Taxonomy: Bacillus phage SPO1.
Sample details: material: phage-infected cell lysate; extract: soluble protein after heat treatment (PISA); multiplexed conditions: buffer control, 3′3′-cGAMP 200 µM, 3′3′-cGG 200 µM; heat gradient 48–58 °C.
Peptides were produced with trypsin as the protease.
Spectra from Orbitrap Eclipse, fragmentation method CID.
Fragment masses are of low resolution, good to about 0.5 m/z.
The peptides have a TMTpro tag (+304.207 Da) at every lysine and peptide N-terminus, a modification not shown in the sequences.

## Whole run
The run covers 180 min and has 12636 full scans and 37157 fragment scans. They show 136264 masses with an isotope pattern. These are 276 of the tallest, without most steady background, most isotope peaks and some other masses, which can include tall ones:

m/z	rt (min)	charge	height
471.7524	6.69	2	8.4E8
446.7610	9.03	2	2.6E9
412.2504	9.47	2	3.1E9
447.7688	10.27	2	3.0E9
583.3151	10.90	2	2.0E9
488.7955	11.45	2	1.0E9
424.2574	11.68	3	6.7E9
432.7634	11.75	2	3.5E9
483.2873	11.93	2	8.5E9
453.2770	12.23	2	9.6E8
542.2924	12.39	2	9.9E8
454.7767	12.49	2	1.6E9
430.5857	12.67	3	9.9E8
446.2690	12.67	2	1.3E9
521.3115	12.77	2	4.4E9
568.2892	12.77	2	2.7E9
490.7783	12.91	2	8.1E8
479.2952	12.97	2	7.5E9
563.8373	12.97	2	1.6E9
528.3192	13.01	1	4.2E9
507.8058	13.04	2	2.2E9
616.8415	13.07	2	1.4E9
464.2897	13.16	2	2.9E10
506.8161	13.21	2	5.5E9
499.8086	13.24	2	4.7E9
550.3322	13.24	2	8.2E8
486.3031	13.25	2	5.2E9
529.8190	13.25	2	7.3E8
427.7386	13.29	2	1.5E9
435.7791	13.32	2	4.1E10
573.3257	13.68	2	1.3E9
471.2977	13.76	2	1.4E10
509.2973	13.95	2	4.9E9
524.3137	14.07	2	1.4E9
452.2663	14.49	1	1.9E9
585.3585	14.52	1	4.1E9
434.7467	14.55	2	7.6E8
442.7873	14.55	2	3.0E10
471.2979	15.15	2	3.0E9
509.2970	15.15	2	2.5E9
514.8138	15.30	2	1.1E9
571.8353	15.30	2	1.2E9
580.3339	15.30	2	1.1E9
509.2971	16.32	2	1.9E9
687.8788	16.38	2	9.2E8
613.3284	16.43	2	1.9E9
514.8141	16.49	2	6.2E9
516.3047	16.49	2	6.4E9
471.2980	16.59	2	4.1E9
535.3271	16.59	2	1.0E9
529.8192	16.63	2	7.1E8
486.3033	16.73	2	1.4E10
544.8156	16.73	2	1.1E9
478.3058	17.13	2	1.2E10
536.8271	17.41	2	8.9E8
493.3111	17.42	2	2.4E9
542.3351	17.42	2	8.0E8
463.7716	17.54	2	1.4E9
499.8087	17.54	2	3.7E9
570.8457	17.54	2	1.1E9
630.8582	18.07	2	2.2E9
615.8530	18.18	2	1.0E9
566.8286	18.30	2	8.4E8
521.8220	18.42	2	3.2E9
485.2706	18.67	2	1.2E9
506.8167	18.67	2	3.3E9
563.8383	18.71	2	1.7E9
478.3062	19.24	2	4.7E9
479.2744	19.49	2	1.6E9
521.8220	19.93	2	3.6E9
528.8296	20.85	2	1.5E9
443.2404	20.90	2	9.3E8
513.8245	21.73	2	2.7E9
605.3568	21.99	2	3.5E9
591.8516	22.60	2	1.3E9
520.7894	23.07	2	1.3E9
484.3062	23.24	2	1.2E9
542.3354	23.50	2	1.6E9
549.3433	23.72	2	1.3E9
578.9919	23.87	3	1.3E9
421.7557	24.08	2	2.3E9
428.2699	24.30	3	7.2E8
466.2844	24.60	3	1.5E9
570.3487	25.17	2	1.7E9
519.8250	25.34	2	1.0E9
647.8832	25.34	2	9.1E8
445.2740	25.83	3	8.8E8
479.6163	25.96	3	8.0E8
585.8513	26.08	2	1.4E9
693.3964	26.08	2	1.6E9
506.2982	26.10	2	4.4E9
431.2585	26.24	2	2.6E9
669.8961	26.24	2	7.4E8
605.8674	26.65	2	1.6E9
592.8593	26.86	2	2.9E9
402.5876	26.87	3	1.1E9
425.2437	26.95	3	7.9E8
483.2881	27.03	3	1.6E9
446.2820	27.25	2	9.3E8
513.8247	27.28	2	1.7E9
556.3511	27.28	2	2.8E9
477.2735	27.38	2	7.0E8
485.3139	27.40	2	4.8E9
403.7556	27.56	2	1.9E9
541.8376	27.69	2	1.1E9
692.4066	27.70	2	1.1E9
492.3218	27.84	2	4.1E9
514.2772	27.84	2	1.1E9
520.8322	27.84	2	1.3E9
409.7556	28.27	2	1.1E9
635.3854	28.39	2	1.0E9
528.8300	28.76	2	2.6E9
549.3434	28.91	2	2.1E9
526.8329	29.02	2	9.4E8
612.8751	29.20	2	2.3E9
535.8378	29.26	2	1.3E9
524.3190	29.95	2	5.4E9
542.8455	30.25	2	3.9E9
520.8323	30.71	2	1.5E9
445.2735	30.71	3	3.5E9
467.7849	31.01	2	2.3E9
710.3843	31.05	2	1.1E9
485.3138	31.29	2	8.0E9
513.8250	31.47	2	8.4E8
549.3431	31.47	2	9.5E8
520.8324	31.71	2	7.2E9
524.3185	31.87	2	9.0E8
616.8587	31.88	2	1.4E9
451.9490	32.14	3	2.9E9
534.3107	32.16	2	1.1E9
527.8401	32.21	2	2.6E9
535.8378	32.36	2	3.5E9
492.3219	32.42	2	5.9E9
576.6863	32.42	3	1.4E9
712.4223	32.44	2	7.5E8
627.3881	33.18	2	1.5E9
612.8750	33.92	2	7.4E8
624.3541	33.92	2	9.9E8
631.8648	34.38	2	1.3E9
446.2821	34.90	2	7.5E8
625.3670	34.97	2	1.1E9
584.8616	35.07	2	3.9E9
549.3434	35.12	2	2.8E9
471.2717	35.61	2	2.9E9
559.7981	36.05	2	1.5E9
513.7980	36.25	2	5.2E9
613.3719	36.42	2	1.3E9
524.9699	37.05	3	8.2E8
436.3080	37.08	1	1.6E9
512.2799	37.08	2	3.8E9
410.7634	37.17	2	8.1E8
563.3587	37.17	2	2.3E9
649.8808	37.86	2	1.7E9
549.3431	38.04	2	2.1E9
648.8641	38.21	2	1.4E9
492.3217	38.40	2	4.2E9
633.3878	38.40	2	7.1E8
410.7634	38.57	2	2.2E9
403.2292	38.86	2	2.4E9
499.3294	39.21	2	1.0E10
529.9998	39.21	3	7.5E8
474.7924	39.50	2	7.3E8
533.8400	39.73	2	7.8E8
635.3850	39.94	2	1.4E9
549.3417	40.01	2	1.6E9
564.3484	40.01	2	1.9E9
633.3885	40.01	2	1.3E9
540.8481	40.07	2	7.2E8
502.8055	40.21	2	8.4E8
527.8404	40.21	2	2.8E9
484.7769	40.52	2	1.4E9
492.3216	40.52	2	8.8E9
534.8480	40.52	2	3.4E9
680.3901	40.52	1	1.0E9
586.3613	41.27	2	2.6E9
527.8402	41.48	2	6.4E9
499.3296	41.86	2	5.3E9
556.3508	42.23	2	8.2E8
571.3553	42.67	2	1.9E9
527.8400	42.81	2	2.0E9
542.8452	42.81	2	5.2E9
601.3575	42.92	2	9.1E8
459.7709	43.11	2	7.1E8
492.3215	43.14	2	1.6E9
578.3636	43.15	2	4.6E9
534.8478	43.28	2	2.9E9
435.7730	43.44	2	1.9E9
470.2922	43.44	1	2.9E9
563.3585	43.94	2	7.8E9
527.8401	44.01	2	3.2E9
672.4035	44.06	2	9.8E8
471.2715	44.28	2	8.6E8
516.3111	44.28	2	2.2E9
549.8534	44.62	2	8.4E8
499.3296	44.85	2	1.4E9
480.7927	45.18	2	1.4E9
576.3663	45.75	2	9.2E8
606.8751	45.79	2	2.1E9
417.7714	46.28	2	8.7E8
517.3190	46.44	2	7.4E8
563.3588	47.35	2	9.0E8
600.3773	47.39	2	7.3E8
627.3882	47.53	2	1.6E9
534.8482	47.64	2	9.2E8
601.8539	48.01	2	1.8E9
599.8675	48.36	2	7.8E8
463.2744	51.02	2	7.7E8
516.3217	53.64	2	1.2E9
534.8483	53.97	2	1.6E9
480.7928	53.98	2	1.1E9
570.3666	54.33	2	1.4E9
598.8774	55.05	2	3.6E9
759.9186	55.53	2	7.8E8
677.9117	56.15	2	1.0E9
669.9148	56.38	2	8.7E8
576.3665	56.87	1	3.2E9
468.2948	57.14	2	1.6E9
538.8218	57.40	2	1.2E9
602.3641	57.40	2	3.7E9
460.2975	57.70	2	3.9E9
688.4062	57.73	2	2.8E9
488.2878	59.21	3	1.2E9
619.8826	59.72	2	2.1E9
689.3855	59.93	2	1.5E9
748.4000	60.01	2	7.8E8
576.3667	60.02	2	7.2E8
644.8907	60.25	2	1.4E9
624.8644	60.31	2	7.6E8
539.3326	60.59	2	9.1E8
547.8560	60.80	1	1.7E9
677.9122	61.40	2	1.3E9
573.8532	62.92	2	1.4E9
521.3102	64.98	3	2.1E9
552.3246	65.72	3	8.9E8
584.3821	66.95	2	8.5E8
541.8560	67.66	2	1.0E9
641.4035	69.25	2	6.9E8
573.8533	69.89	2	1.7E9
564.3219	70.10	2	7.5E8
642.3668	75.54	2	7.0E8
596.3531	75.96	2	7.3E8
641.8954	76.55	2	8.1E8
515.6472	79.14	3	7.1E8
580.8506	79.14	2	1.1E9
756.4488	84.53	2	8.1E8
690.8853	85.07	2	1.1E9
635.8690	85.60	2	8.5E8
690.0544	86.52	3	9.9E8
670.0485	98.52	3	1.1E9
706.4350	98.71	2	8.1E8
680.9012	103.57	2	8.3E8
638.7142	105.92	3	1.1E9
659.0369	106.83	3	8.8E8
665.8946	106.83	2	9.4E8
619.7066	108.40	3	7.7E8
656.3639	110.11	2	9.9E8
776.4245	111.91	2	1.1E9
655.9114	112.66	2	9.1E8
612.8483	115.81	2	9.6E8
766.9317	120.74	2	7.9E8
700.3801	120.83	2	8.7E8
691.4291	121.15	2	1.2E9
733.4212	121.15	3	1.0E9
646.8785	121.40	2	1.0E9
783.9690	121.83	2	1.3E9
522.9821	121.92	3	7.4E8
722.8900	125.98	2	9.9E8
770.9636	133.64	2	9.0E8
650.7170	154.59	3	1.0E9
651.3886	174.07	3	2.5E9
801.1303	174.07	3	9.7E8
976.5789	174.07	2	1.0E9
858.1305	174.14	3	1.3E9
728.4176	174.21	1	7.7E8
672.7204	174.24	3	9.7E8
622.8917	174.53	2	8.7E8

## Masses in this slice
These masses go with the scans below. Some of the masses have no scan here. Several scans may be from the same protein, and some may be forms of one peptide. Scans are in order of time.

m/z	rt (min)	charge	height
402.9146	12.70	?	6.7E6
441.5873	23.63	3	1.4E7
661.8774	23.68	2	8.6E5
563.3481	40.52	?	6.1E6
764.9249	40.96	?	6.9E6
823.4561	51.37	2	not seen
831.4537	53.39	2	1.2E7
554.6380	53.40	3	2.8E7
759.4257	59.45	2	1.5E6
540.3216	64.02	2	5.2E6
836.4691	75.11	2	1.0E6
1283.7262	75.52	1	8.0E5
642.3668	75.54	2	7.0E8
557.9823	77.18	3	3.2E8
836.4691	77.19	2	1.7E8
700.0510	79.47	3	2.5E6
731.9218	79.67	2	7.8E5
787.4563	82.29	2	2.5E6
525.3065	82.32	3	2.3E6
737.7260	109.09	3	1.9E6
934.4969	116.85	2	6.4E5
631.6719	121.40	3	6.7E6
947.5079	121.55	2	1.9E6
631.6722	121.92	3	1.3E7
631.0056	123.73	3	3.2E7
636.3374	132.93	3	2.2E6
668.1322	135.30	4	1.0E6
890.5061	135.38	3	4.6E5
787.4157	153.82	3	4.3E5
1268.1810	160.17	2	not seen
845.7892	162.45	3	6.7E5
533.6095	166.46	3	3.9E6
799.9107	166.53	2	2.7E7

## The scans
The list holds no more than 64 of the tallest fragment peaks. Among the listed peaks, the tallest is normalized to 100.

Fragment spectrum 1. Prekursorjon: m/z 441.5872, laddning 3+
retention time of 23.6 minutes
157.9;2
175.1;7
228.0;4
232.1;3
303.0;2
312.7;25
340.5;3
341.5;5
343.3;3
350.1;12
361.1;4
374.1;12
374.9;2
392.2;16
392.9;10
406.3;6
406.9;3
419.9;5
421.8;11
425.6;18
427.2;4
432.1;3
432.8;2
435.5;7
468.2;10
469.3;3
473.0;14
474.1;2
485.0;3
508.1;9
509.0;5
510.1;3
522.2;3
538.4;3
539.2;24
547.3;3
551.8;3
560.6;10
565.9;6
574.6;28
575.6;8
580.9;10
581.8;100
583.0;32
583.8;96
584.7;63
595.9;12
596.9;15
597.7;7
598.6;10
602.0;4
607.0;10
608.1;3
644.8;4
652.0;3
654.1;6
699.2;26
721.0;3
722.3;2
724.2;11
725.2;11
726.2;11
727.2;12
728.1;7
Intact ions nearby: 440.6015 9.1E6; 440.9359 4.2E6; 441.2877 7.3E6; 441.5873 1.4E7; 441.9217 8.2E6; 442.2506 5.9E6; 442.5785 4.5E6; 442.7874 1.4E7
Proposed sequence: YRPEVQAR
Certainty: 99%
What each peak is:
175.1 → y1
374.1 → y3
473.0 → y4
699.2 → y6
350.1 → y6 2+
468.2 → b1
312.7 → b2 2+
425.6 → b4 2+
539.2 → b6 2+
574.6 → b7 2+
374.9 → y3 isotope
469.3 → b1 isotope
474.1 → y4 isotope

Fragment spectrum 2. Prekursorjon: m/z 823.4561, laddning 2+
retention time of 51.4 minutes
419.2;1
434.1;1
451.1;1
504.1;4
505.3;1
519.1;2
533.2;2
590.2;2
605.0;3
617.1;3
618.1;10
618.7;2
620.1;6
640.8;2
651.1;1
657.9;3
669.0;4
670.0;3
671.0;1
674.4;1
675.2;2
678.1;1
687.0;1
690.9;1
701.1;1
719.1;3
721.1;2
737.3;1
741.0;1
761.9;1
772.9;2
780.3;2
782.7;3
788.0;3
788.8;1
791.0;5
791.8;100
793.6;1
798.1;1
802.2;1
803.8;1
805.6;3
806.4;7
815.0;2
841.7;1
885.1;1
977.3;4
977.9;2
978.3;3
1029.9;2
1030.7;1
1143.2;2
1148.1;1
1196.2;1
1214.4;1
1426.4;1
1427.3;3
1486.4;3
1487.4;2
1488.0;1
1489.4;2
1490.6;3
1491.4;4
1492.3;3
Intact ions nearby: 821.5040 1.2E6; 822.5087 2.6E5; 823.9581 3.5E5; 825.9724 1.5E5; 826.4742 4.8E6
Proposed sequence: QAIGSTDAM(ox)K
Certainty: 90%
What each peak is:
669.0 → y3
504.1 → b2
617.1 → b3
977.3 → b7

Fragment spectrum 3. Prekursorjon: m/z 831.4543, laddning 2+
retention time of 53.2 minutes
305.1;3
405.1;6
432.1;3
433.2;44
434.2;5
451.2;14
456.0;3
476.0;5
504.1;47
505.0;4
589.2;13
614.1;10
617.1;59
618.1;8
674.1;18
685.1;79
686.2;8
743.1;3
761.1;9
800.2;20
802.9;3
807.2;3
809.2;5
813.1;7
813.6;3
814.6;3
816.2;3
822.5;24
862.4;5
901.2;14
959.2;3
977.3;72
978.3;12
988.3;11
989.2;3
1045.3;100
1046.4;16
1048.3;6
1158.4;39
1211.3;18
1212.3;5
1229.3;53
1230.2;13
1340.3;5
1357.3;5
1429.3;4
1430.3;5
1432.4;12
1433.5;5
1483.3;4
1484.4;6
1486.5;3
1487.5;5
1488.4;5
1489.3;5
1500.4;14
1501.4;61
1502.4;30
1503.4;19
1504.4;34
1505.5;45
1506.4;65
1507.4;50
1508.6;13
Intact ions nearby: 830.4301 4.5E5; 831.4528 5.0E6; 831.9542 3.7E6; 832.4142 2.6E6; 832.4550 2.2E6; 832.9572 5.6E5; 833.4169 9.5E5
Relative to scan 2, the neutral mass is about 16.00 Da heavier. Recurring here: scan 2's b2, b3 and b7. Shifted by that mass: that scan's y3 to 685.1.
Proposed sequence: QAIGSTDAM(diox)K
Certainty: 90%
What each peak is:
614.1 → y2
685.1 → y3
800.2 → y4
901.2 → y5
988.3 → y6
1045.3 → y7
1158.4 → y8
1229.3 → y9
504.1 → b2
617.1 → b3
674.1 → b4
761.1 → b5
862.4 → b6
977.3 → b7
1048.3 → b8
1211.3 → b9
743.1 → b5-H2O
959.2 → b7-H2O
405.1 → a1
476.0 → a2
589.2 → a3
433.2 → b1 or y1-H2O
451.2 → y1 or y5 2+
822.5 → parent-H2O 2+
505.0 → b2 isotope
618.1 → b3 isotope
686.2 → y3 isotope
978.3 → b7 isotope
989.2 → y6 isotope
1046.4 → y7 isotope
1230.2 → y9 isotope

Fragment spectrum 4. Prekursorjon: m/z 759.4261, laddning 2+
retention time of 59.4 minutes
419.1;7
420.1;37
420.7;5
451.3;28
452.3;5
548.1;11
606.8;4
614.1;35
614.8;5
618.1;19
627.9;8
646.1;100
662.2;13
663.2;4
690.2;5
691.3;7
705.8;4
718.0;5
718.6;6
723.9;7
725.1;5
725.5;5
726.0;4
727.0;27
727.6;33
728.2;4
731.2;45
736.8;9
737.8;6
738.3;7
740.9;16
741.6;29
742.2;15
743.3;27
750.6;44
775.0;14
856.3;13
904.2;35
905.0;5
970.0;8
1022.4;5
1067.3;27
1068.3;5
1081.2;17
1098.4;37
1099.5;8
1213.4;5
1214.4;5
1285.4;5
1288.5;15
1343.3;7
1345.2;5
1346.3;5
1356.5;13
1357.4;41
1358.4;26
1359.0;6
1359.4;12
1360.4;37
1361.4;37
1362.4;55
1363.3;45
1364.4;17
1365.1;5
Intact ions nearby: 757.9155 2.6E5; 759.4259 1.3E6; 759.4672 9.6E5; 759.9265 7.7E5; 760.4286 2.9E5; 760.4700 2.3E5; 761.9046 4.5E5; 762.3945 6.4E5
Proposed sequence: DQNIEYK
Certainty: 98%
What each peak is:
451.3 → y1
614.1 → y2
743.3 → y3
856.3 → y4
1098.4 → y6
420.1 → b1
548.1 → b2
662.2 → b3
904.2 → b5
1067.3 → b6
750.6 → parent-H2O 2+
452.3 → y1 isotope
663.2 → b3 isotope
905.0 → b5 isotope
1068.3 → b6 isotope
1099.5 → y6 isotope

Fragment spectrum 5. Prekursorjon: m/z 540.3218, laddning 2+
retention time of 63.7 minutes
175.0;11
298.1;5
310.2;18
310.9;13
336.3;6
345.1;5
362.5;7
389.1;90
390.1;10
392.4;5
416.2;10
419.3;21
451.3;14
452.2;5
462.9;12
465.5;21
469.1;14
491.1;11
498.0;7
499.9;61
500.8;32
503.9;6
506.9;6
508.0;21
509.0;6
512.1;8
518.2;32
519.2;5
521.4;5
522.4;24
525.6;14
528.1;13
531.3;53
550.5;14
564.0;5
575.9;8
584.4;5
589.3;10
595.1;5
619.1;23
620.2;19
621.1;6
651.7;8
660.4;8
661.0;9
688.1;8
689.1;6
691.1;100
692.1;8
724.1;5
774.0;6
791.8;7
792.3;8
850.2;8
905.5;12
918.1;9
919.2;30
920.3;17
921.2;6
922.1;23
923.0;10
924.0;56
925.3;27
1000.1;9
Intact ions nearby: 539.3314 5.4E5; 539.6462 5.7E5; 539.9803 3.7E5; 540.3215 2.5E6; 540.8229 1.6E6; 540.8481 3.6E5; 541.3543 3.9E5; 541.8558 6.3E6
Proposed sequence: SALDTLR
Certainty: 50%
What each peak is:
175.0 → y1
389.1 → y3
688.1 → y6
462.9 → b2
575.9 → b3
691.1 → b4
792.3 → b5
905.5 → b6
531.3 → parent-H2O 2+
390.1 → y3 isotope
692.1 → b4 isotope

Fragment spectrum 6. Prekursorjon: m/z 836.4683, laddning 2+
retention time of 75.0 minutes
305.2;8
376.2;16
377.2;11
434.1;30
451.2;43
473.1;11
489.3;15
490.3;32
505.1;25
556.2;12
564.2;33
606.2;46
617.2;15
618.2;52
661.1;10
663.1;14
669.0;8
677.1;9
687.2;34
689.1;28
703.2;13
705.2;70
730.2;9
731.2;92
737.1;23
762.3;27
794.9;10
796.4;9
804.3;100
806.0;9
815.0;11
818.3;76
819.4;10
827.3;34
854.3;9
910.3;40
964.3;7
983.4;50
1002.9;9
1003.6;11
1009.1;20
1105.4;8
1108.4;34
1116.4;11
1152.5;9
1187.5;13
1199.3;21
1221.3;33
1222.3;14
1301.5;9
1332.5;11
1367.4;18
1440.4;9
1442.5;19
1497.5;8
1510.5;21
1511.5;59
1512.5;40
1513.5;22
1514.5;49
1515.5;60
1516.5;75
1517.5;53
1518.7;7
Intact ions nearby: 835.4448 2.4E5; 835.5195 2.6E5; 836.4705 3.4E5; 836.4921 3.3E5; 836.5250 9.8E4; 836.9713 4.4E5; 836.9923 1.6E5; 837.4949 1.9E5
Proposed sequence: PASEGTGVIAGGPVR
Certainty: 50%
What each peak is:
556.2 → y6
983.4 → y11
473.1 → b2
1003.6 → b8
1116.4 → b9
1187.5 → b10
1301.5 → b12
827.3 → parent-H2O 2+

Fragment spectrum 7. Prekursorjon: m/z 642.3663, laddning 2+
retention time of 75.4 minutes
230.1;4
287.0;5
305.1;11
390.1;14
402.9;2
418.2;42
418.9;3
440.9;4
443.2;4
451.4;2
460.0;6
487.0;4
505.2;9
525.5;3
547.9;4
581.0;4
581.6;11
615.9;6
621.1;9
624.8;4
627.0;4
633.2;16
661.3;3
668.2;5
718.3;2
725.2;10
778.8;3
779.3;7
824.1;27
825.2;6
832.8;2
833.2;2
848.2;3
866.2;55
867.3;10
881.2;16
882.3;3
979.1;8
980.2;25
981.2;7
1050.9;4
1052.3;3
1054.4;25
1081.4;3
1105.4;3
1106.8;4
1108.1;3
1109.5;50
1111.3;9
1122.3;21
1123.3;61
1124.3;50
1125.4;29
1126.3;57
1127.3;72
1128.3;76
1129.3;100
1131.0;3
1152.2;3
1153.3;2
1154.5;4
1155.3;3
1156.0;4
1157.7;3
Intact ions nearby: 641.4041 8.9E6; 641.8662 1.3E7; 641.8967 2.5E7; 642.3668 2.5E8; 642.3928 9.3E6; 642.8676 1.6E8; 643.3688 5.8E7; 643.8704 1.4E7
Proposed sequence: ISYGVGVER
Certainty: 99%
What each peak is:
402.9 → y3
460.0 → y4
779.3 → y7
866.2 → y8
418.2 → b1
505.2 → b2
668.2 → b3
725.2 → b4
824.1 → b5
881.2 → b6
980.2 → b7
1109.5 → b8
287.0 → y2-NH3
848.2 → y8-H2O
487.0 → b2-H2O
1081.4 → a8
390.1 → a1 or y7 2+
633.2 → parent-H2O 2+
825.2 → b5 isotope
867.3 → y8 isotope
882.3 → b6 isotope
981.2 → b7 isotope

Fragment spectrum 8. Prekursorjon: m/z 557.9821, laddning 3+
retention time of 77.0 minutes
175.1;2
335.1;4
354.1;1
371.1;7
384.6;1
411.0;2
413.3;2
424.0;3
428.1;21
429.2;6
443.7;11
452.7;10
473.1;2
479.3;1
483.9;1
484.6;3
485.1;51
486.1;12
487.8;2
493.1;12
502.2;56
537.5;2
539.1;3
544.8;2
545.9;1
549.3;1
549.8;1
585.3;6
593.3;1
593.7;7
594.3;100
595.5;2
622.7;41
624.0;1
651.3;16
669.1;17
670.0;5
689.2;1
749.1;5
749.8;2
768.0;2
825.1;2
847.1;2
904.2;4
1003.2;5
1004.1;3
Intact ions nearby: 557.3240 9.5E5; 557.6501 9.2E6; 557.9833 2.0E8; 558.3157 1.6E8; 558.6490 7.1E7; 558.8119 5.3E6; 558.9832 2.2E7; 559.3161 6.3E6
Proposed sequence: PASEGTGVIAGGPVR
Certainty: 99%
What each peak is:
371.1 → y3
428.1 → y4
485.1 → y5
669.1 → y7
335.1 → y7 2+
473.1 → b2
689.2 → b4
904.2 → b7
452.7 → b7 2+
502.2 → b8 2+
594.3 → b10 2+
622.7 → b11 2+
651.3 → b12 2+
749.1 → b14 2+
539.1 → y6-NH3
443.7 → b7-H2O 2+
493.1 → b8-H2O 2+
585.3 → b10-H2O 2+
429.2 → y4 isotope
486.1 → y5 isotope
670.0 → y7 isotope

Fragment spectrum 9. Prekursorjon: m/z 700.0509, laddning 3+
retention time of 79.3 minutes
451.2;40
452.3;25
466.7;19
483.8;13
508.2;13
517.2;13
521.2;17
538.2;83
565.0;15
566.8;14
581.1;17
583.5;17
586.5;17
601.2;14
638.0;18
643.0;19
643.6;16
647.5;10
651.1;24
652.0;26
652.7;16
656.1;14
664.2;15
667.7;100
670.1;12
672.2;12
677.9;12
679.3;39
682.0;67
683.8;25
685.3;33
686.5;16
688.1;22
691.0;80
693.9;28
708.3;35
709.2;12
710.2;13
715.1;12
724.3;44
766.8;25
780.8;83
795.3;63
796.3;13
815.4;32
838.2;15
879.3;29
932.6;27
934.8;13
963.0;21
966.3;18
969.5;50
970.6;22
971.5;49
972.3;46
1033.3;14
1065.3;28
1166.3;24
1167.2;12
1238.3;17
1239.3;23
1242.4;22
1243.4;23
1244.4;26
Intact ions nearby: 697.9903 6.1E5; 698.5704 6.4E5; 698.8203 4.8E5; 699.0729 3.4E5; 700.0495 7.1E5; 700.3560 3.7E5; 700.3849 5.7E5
Proposed sequence: FEEQQVTHSGISK
Certainty: 99%
What each peak is:
451.2 → y1
538.2 → y2
651.1 → y3
708.3 → y4
795.3 → y5
932.6 → y6
466.7 → y6 2+
1033.3 → y7
517.2 → y7 2+
566.8 → y8 2+
581.1 → b2
710.2 → b3
838.2 → b4
966.3 → b5
1065.3 → b6
1166.3 → b7
724.3 → b10 2+
780.8 → b11 2+
709.2 → y4 isotope
796.3 → y5 isotope
1167.2 → b7 isotope

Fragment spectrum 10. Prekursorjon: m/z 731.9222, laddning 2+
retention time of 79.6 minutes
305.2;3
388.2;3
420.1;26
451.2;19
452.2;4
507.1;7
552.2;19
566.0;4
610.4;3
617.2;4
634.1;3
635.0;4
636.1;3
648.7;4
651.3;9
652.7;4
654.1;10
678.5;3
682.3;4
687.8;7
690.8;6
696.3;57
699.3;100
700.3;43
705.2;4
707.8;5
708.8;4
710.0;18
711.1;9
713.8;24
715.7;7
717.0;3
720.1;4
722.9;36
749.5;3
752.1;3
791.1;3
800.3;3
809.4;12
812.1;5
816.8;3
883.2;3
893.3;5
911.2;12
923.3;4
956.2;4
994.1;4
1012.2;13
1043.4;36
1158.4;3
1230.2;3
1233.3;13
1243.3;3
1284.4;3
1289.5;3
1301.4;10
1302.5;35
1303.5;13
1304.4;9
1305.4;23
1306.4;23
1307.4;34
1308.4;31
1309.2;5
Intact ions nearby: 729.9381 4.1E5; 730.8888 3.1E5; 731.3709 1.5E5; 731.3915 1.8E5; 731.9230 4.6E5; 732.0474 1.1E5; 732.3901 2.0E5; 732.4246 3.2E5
Proposed sequence: DSFGTVTK
Certainty: 99%
What each peak is:
451.2 → y1
552.2 → y2
651.3 → y3
809.4 → y5
1043.4 → y7
420.1 → b1
507.1 → b2
654.1 → b3
812.1 → b5
911.2 → b6
1012.2 → b7
893.3 → b6-H2O
722.9 → parent-H2O 2+
452.2 → y1 isotope

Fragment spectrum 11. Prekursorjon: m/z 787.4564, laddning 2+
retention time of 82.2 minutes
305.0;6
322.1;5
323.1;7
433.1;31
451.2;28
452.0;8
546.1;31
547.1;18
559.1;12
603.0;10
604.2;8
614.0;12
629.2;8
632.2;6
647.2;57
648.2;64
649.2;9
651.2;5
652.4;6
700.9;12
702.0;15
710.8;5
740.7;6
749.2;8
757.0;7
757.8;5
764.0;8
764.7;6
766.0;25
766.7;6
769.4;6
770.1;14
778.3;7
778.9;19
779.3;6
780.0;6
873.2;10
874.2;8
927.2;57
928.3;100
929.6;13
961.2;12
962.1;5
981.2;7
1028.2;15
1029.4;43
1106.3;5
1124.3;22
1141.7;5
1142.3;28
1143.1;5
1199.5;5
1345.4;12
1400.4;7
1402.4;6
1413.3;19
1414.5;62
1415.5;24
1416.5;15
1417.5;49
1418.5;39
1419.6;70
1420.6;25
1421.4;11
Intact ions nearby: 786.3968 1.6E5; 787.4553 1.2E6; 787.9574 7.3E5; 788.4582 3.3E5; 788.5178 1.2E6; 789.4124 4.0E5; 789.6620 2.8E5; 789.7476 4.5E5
Proposed sequence: QLTPESYK
Certainty: 95%
What each peak is:
451.2 → y1
927.2 → y5
433.1 → b1
546.1 → b2
647.2 → b3
873.2 → b5
629.2 → b3-H2O
778.3 → parent-H2O 2+
452.0 → y1 isotope

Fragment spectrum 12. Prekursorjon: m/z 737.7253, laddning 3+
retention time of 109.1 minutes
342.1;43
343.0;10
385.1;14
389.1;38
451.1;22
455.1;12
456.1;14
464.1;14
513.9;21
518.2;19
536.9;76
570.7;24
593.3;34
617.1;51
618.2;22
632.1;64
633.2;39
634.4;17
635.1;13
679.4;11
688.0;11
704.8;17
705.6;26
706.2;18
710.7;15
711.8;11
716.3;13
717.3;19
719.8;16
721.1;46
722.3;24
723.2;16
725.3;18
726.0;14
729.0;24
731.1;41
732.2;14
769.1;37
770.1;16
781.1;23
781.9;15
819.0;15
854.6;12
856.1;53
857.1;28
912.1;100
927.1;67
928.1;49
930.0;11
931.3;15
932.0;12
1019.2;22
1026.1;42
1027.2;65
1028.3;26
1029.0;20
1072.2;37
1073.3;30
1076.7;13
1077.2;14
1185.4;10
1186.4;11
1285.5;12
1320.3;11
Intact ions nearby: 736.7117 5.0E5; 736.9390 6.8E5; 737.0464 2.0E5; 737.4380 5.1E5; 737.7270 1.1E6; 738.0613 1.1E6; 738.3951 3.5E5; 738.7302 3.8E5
Proposed sequence: NVVNPDEIVASHGADTLR
Certainty: 99%
What each peak is:
389.1 → y3
632.1 → y6
769.1 → y7
385.1 → y7 2+
856.1 → y8
927.1 → y9
464.1 → y9 2+
1026.1 → y10
635.1 → y12 2+
617.1 → b3
731.1 → b4
1072.2 → b7
1185.4 → b8
854.6 → b14 2+
912.1 → b15 2+
455.1 → y9-H2O 2+
618.2 → b3 isotope
732.2 → b4 isotope
770.1 → y7 isotope
857.1 → y8 isotope
928.1 → y9 isotope
1073.3 → b7 isotope

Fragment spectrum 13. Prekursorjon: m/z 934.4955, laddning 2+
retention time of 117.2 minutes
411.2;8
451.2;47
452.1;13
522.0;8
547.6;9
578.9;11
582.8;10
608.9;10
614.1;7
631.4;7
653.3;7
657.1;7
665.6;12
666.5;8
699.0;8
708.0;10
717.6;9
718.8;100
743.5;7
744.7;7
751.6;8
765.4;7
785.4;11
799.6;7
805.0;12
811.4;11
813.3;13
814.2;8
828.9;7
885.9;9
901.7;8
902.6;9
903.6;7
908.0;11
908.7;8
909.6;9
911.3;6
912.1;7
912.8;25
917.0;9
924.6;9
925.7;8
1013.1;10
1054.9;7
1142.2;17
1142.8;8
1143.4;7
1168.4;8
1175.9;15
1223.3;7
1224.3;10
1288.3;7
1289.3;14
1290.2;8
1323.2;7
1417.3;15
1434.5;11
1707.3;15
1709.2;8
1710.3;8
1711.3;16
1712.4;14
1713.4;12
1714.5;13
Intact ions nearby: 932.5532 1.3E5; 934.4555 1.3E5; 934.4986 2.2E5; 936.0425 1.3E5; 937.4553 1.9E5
Proposed sequence: EEYSLSFEGAK
Certainty: 99%
What each peak is:
451.2 → y1
522.0 → y2
578.9 → y3
653.3 → y9 2+
1434.5 → y10
717.6 → y10 2+
1013.1 → b6
1289.3 → b8
1417.3 → b10
1288.3 → y9-NH3
908.0 → b5-H2O
708.0 → y4 or b3-H2O
1142.2 → y8 or b7-H2O
452.1 → y1 isotope
1290.2 → b8 isotope

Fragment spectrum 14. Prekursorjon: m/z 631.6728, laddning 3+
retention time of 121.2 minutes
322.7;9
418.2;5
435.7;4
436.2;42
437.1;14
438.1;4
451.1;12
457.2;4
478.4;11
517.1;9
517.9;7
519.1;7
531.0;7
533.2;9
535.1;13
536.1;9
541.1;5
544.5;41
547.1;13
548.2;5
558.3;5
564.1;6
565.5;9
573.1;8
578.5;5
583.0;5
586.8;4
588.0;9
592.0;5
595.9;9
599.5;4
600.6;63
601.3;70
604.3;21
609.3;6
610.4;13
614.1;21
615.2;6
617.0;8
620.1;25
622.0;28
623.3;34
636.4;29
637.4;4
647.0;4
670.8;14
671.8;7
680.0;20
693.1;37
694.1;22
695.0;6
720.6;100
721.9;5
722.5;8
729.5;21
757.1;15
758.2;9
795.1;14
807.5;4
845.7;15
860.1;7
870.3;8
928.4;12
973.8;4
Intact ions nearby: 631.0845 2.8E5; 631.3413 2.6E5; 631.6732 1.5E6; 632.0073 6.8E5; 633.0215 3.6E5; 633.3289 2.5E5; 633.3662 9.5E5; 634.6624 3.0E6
Proposed sequence: ELPISENLASVNM(ox)R
Certainty: 99%
What each peak is:
436.2 → y3
535.1 → y4
622.0 → y5
693.1 → y6
547.1 → b2
757.1 → b4
544.5 → b7 2+
600.6 → b8 2+
636.4 → b9 2+
680.0 → b10 2+
729.5 → b11 2+
517.1 → y4-H2O
670.8 → b10-H2O 2+
437.1 → y3 isotope
548.2 → b2 isotope
758.2 → b4 isotope

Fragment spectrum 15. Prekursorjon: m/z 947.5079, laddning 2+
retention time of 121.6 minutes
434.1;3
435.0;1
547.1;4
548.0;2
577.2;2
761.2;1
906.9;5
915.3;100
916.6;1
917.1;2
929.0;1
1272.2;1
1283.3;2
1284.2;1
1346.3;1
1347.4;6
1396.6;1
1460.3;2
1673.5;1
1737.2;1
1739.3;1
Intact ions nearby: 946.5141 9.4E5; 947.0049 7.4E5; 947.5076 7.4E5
Proposed sequence: ELPISENLASVNM(ox)R at M+1
Certainty: 50%
What each peak is:
434.1 → b1
547.1 → b2
435.0 → b1 isotope
548.0 → b2 isotope

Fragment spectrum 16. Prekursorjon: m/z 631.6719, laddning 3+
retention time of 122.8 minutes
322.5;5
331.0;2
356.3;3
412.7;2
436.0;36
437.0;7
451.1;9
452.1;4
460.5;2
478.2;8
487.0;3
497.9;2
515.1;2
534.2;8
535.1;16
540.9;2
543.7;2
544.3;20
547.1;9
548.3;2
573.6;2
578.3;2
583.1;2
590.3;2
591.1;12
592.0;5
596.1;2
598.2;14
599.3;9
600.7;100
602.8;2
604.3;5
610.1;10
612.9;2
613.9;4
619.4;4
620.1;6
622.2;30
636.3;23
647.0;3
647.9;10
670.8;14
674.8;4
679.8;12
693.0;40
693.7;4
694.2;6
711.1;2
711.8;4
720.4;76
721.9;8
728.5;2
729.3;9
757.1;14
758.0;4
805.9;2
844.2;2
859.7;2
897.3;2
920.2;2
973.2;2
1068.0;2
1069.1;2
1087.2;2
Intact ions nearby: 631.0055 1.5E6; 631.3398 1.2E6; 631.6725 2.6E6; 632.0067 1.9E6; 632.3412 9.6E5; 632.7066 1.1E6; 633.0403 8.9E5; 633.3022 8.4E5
The same precursor as scan 14, but 2 min later. Shared peaks include that scan's b7 2+, b8 2+, b9 2+, b10 2+, y3, y4, y5 and y6.
Proposed sequence: ELPISENLASVNM(ox)R
Certainty: 99%
What each peak is:
436.0 → y3
535.1 → y4
622.2 → y5
693.0 → y6
920.2 → y8
547.1 → b2
757.1 → b4
544.3 → b7 2+
600.7 → b8 2+
636.3 → b9 2+
679.8 → b10 2+
670.8 → b10-H2O 2+
720.4 → b11-H2O 2+
729.3 → b11 2+ or a4
437.0 → y3 isotope
758.0 → b4 isotope

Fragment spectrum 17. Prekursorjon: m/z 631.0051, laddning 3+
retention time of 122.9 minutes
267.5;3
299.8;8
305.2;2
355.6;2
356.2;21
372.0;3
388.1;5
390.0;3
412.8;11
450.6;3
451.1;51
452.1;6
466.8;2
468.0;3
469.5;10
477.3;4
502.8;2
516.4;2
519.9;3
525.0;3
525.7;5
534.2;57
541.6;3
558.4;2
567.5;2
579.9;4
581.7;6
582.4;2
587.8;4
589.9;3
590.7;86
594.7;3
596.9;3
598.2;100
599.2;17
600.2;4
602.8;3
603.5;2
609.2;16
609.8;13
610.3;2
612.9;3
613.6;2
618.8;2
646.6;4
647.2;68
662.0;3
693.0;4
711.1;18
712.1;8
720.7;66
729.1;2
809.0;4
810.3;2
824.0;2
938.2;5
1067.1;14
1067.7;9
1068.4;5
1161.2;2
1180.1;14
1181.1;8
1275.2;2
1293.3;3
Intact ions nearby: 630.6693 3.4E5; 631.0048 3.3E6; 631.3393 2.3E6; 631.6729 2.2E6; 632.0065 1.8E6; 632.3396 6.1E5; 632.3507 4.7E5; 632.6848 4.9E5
Proposed sequence: LDEM(ox)EELLM(ox)K
Certainty: 99%
What each peak is:
451.1 → y1
598.2 → y2
299.8 → y2 2+
711.1 → y3
356.2 → y3 2+
412.8 → y4 2+
477.3 → y5 2+
541.6 → y6 2+
938.2 → b5
469.5 → b5 2+
1067.1 → b6
534.2 → b6 2+
1180.1 → b7
590.7 → b7 2+
647.2 → b8 2+
720.7 → b9 2+
452.1 → y1 isotope
599.2 → y2 isotope
712.1 → y3 isotope
1181.1 → b7 isotope

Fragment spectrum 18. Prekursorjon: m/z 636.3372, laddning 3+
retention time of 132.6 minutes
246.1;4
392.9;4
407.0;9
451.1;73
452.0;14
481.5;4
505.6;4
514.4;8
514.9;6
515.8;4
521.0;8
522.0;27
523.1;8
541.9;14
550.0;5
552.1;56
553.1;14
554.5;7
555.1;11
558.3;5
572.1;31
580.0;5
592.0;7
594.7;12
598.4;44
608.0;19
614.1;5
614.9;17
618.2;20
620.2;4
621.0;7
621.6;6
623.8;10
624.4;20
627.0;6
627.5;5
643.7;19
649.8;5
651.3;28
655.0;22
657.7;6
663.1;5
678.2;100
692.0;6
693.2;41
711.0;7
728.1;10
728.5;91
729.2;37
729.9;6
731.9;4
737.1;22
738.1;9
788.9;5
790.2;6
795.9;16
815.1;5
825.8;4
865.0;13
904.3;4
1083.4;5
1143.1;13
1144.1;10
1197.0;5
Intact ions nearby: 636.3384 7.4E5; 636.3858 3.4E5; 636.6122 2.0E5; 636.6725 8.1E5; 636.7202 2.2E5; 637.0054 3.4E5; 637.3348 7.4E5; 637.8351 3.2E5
Against scan 17, the neutral mass is about 16.00 Da heavier. The peaks in common include scan 17's y1, y2 and y6 2+. Moved by the same mass, divided by the ion's charge: scan 17's b6 to 1083.4, b9 2+ to 728.5.
Proposed sequence: LDEM(diox)EELLM(ox)K
Certainty: 85%
What each peak is:
451.1 → y1
598.4 → y2
541.9 → y6 2+
623.8 → y7 2+
1083.4 → b6
728.5 → b9 2+
452.0 → y1 isotope

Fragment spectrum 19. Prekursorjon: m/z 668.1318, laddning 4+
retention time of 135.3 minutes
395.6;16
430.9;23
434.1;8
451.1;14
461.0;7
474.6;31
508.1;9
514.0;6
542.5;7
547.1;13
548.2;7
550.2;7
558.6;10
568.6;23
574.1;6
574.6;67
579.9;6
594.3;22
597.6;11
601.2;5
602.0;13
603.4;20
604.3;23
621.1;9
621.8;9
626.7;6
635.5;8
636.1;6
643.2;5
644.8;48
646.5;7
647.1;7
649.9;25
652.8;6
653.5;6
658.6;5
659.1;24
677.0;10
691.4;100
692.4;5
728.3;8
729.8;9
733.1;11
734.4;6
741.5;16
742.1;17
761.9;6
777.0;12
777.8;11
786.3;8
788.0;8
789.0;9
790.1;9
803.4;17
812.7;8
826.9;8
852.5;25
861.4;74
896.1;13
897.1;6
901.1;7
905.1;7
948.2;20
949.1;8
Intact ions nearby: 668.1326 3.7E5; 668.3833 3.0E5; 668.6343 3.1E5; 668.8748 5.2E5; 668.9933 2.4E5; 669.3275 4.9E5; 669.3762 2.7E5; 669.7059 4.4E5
Proposed sequence: DGEAIASPAATPALPDIARPK
Certainty: 99%
What each peak is:
451.1 → y1
691.4 → y10 2+
742.1 → y11 2+
574.6 → y14 3+
905.1 → y15 2+
790.1 → b5
474.6 → b7 2+
594.3 → b10 2+
644.8 → b11 2+
434.1 → y1-NH3
659.1 → b4-H2O or y17-H2O 3+
861.4 → b6 or y14 2+
948.2 → b17 2+ or b7

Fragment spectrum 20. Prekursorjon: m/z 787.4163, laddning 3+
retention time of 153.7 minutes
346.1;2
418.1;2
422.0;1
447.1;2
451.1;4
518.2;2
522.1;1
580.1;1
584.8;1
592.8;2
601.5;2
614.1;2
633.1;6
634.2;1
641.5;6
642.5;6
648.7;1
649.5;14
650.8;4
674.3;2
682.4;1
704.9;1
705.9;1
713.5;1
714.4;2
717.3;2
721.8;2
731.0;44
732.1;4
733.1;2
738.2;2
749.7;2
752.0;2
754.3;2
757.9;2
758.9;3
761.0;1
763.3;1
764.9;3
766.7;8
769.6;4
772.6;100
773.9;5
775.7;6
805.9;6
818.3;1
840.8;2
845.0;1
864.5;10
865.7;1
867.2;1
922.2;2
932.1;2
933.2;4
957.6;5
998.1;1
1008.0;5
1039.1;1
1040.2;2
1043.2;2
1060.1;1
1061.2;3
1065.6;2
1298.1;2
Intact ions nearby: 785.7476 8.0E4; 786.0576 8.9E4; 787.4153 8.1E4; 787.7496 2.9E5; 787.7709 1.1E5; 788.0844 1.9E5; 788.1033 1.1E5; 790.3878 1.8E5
Proposed sequence: LPVADGGEGTVQSLVDATNGR
Certainty: 99%
What each peak is:
346.1 → y3
447.1 → y4
633.1 → y6
418.1 → b1
864.5 → b15 2+
957.6 → b17 2+
1008.0 → b18 2+
805.9 → b14-H2O 2+
634.2 → y6 isotope

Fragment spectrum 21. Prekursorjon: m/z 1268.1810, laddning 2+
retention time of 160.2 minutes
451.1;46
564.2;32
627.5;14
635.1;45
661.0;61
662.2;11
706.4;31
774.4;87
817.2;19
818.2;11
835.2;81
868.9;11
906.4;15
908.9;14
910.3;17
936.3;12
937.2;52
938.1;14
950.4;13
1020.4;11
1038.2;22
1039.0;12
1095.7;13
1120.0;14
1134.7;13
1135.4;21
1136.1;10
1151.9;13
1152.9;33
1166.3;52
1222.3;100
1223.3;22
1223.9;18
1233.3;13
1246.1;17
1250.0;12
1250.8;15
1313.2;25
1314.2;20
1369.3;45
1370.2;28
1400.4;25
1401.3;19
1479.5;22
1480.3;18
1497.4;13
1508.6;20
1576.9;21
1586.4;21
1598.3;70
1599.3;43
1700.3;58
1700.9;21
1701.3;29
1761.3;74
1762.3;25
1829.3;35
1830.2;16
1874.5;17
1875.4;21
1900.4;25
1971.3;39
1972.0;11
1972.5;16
Proposed sequence: NLELYTQFSGQDEAALK
Certainty: 99%
What each peak is:
451.1 → y1
564.2 → y2
635.1 → y3
706.4 → y4
835.2 → y5
950.4 → y6
1135.4 → y8
1222.3 → y9
1369.3 → y10
1497.4 → y11
661.0 → b3
774.4 → b4
937.2 → b5
1038.2 → b6
1166.3 → b7
1313.2 → b8
1400.4 → b9
817.2 → y5-H2O
1479.5 → y11-H2O
1020.4 → b6-H2O
818.2 → y5-H2O isotope
938.1 → b5 isotope
1223.3 → y9 isotope
1314.2 → b8 isotope
1370.2 → y10 isotope
1401.3 → b9 isotope

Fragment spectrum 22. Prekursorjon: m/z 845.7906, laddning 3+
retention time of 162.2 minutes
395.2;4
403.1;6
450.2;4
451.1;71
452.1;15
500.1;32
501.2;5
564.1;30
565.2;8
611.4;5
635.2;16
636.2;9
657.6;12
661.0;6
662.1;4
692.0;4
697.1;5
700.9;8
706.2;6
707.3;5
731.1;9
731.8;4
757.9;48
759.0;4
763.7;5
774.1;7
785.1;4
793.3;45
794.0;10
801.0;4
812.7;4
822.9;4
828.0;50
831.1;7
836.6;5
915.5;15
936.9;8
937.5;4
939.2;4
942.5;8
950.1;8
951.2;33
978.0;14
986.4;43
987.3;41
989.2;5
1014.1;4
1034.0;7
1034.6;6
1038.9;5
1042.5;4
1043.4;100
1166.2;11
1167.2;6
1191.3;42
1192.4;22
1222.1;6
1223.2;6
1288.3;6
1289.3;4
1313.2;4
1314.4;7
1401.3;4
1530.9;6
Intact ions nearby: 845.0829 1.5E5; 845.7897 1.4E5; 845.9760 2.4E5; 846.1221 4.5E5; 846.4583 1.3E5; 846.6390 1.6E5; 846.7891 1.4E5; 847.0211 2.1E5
The same neutral mass as scan 21, in a different charge state, but 2 min later. Recurring here: that scan's b3, b4, y1, y2, y3 and y4.
Proposed sequence: NLELYTQFSGQDEAALK
Certainty: 99%
What each peak is:
451.1 → y1
564.1 → y2
635.2 → y3
706.2 → y4
661.0 → b3
774.1 → b4
657.6 → b8 2+
700.9 → b9 2+
793.3 → b11 2+
915.5 → b13 2+
951.2 → b14 2+
986.4 → b15 2+
1043.4 → b16 2+
978.0 → b15-NH3 2+ or b15-H2O 2+
452.1 → y1 isotope
565.2 → y2 isotope
636.2 → y3 isotope

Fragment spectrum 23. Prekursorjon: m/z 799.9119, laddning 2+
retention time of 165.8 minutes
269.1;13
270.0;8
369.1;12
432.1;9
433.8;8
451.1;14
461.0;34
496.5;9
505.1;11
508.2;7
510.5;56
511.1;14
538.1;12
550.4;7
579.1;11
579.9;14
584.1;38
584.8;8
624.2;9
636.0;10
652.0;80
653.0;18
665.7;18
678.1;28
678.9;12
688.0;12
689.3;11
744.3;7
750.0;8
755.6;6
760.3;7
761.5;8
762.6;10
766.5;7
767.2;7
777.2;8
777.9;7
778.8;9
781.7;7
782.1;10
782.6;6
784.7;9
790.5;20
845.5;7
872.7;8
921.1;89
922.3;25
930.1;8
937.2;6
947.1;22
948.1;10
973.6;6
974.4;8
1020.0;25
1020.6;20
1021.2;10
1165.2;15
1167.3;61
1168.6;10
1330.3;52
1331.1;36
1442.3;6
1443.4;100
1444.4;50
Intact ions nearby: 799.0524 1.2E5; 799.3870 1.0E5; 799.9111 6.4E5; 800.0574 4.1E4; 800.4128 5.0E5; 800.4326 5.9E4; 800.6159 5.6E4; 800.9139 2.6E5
Proposed sequence: EAFPGDVFYLH
Certainty: 99%
What each peak is:
269.1 → y2
432.1 → y3
579.1 → y4
678.1 → y5
947.1 → y8
1165.2 → y10
433.8 → b1
505.1 → b2
652.0 → b3
921.1 → b6
1167.3 → b8
1330.3 → b9
1443.4 → b10
624.2 → a3
790.5 → parent-H2O 2+
653.0 → b3 isotope
678.9 → y5 isotope
922.3 → b6 isotope
948.1 → y8 isotope
1331.1 → b9 isotope
1444.4 → b10 isotope

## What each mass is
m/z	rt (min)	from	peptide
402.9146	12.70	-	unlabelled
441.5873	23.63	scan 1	YRPEVQAR
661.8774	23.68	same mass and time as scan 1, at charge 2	YRPEVQAR
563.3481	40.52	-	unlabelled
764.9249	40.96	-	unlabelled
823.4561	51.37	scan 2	QAIGSTDAM(ox)K
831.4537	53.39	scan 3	QAIGSTDAM(diox)K
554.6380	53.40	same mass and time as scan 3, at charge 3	QAIGSTDAM(diox)K
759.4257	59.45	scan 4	DQNIEYK
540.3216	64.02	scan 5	SALDTLR (only a guess)
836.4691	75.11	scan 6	PASEGTGVIAGGPVR (uncertain)
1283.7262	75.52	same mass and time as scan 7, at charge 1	ISYGVGVER
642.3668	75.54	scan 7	ISYGVGVER
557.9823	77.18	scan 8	PASEGTGVIAGGPVR
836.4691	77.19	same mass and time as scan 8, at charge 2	PASEGTGVIAGGPVR
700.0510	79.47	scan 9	FEEQQVTHSGISK
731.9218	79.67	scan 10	DSFGTVTK
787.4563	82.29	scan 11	QLTPESYK
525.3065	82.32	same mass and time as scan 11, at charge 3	QLTPESYK
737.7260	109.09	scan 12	NVVNPDEIVASHGADTLR
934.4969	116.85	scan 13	EEYSLSFEGAK
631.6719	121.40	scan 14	ELPISENLASVNM(ox)R
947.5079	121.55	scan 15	ELPISENLASVNM(ox)R at M+1 (uncertain)
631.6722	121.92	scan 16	ELPISENLASVNM(ox)R
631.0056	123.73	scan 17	LDEM(ox)EELLM(ox)K
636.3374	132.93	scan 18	LDEM(diox)EELLM(ox)K
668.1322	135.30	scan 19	DGEAIASPAATPALPDIARPK
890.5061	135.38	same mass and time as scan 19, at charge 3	DGEAIASPAATPALPDIARPK
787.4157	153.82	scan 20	LPVADGGEGTVQSLVDATNGR
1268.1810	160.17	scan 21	NLELYTQFSGQDEAALK
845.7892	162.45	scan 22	NLELYTQFSGQDEAALK
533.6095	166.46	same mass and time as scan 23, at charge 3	EAFPGDVFYLH
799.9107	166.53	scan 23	EAFPGDVFYLH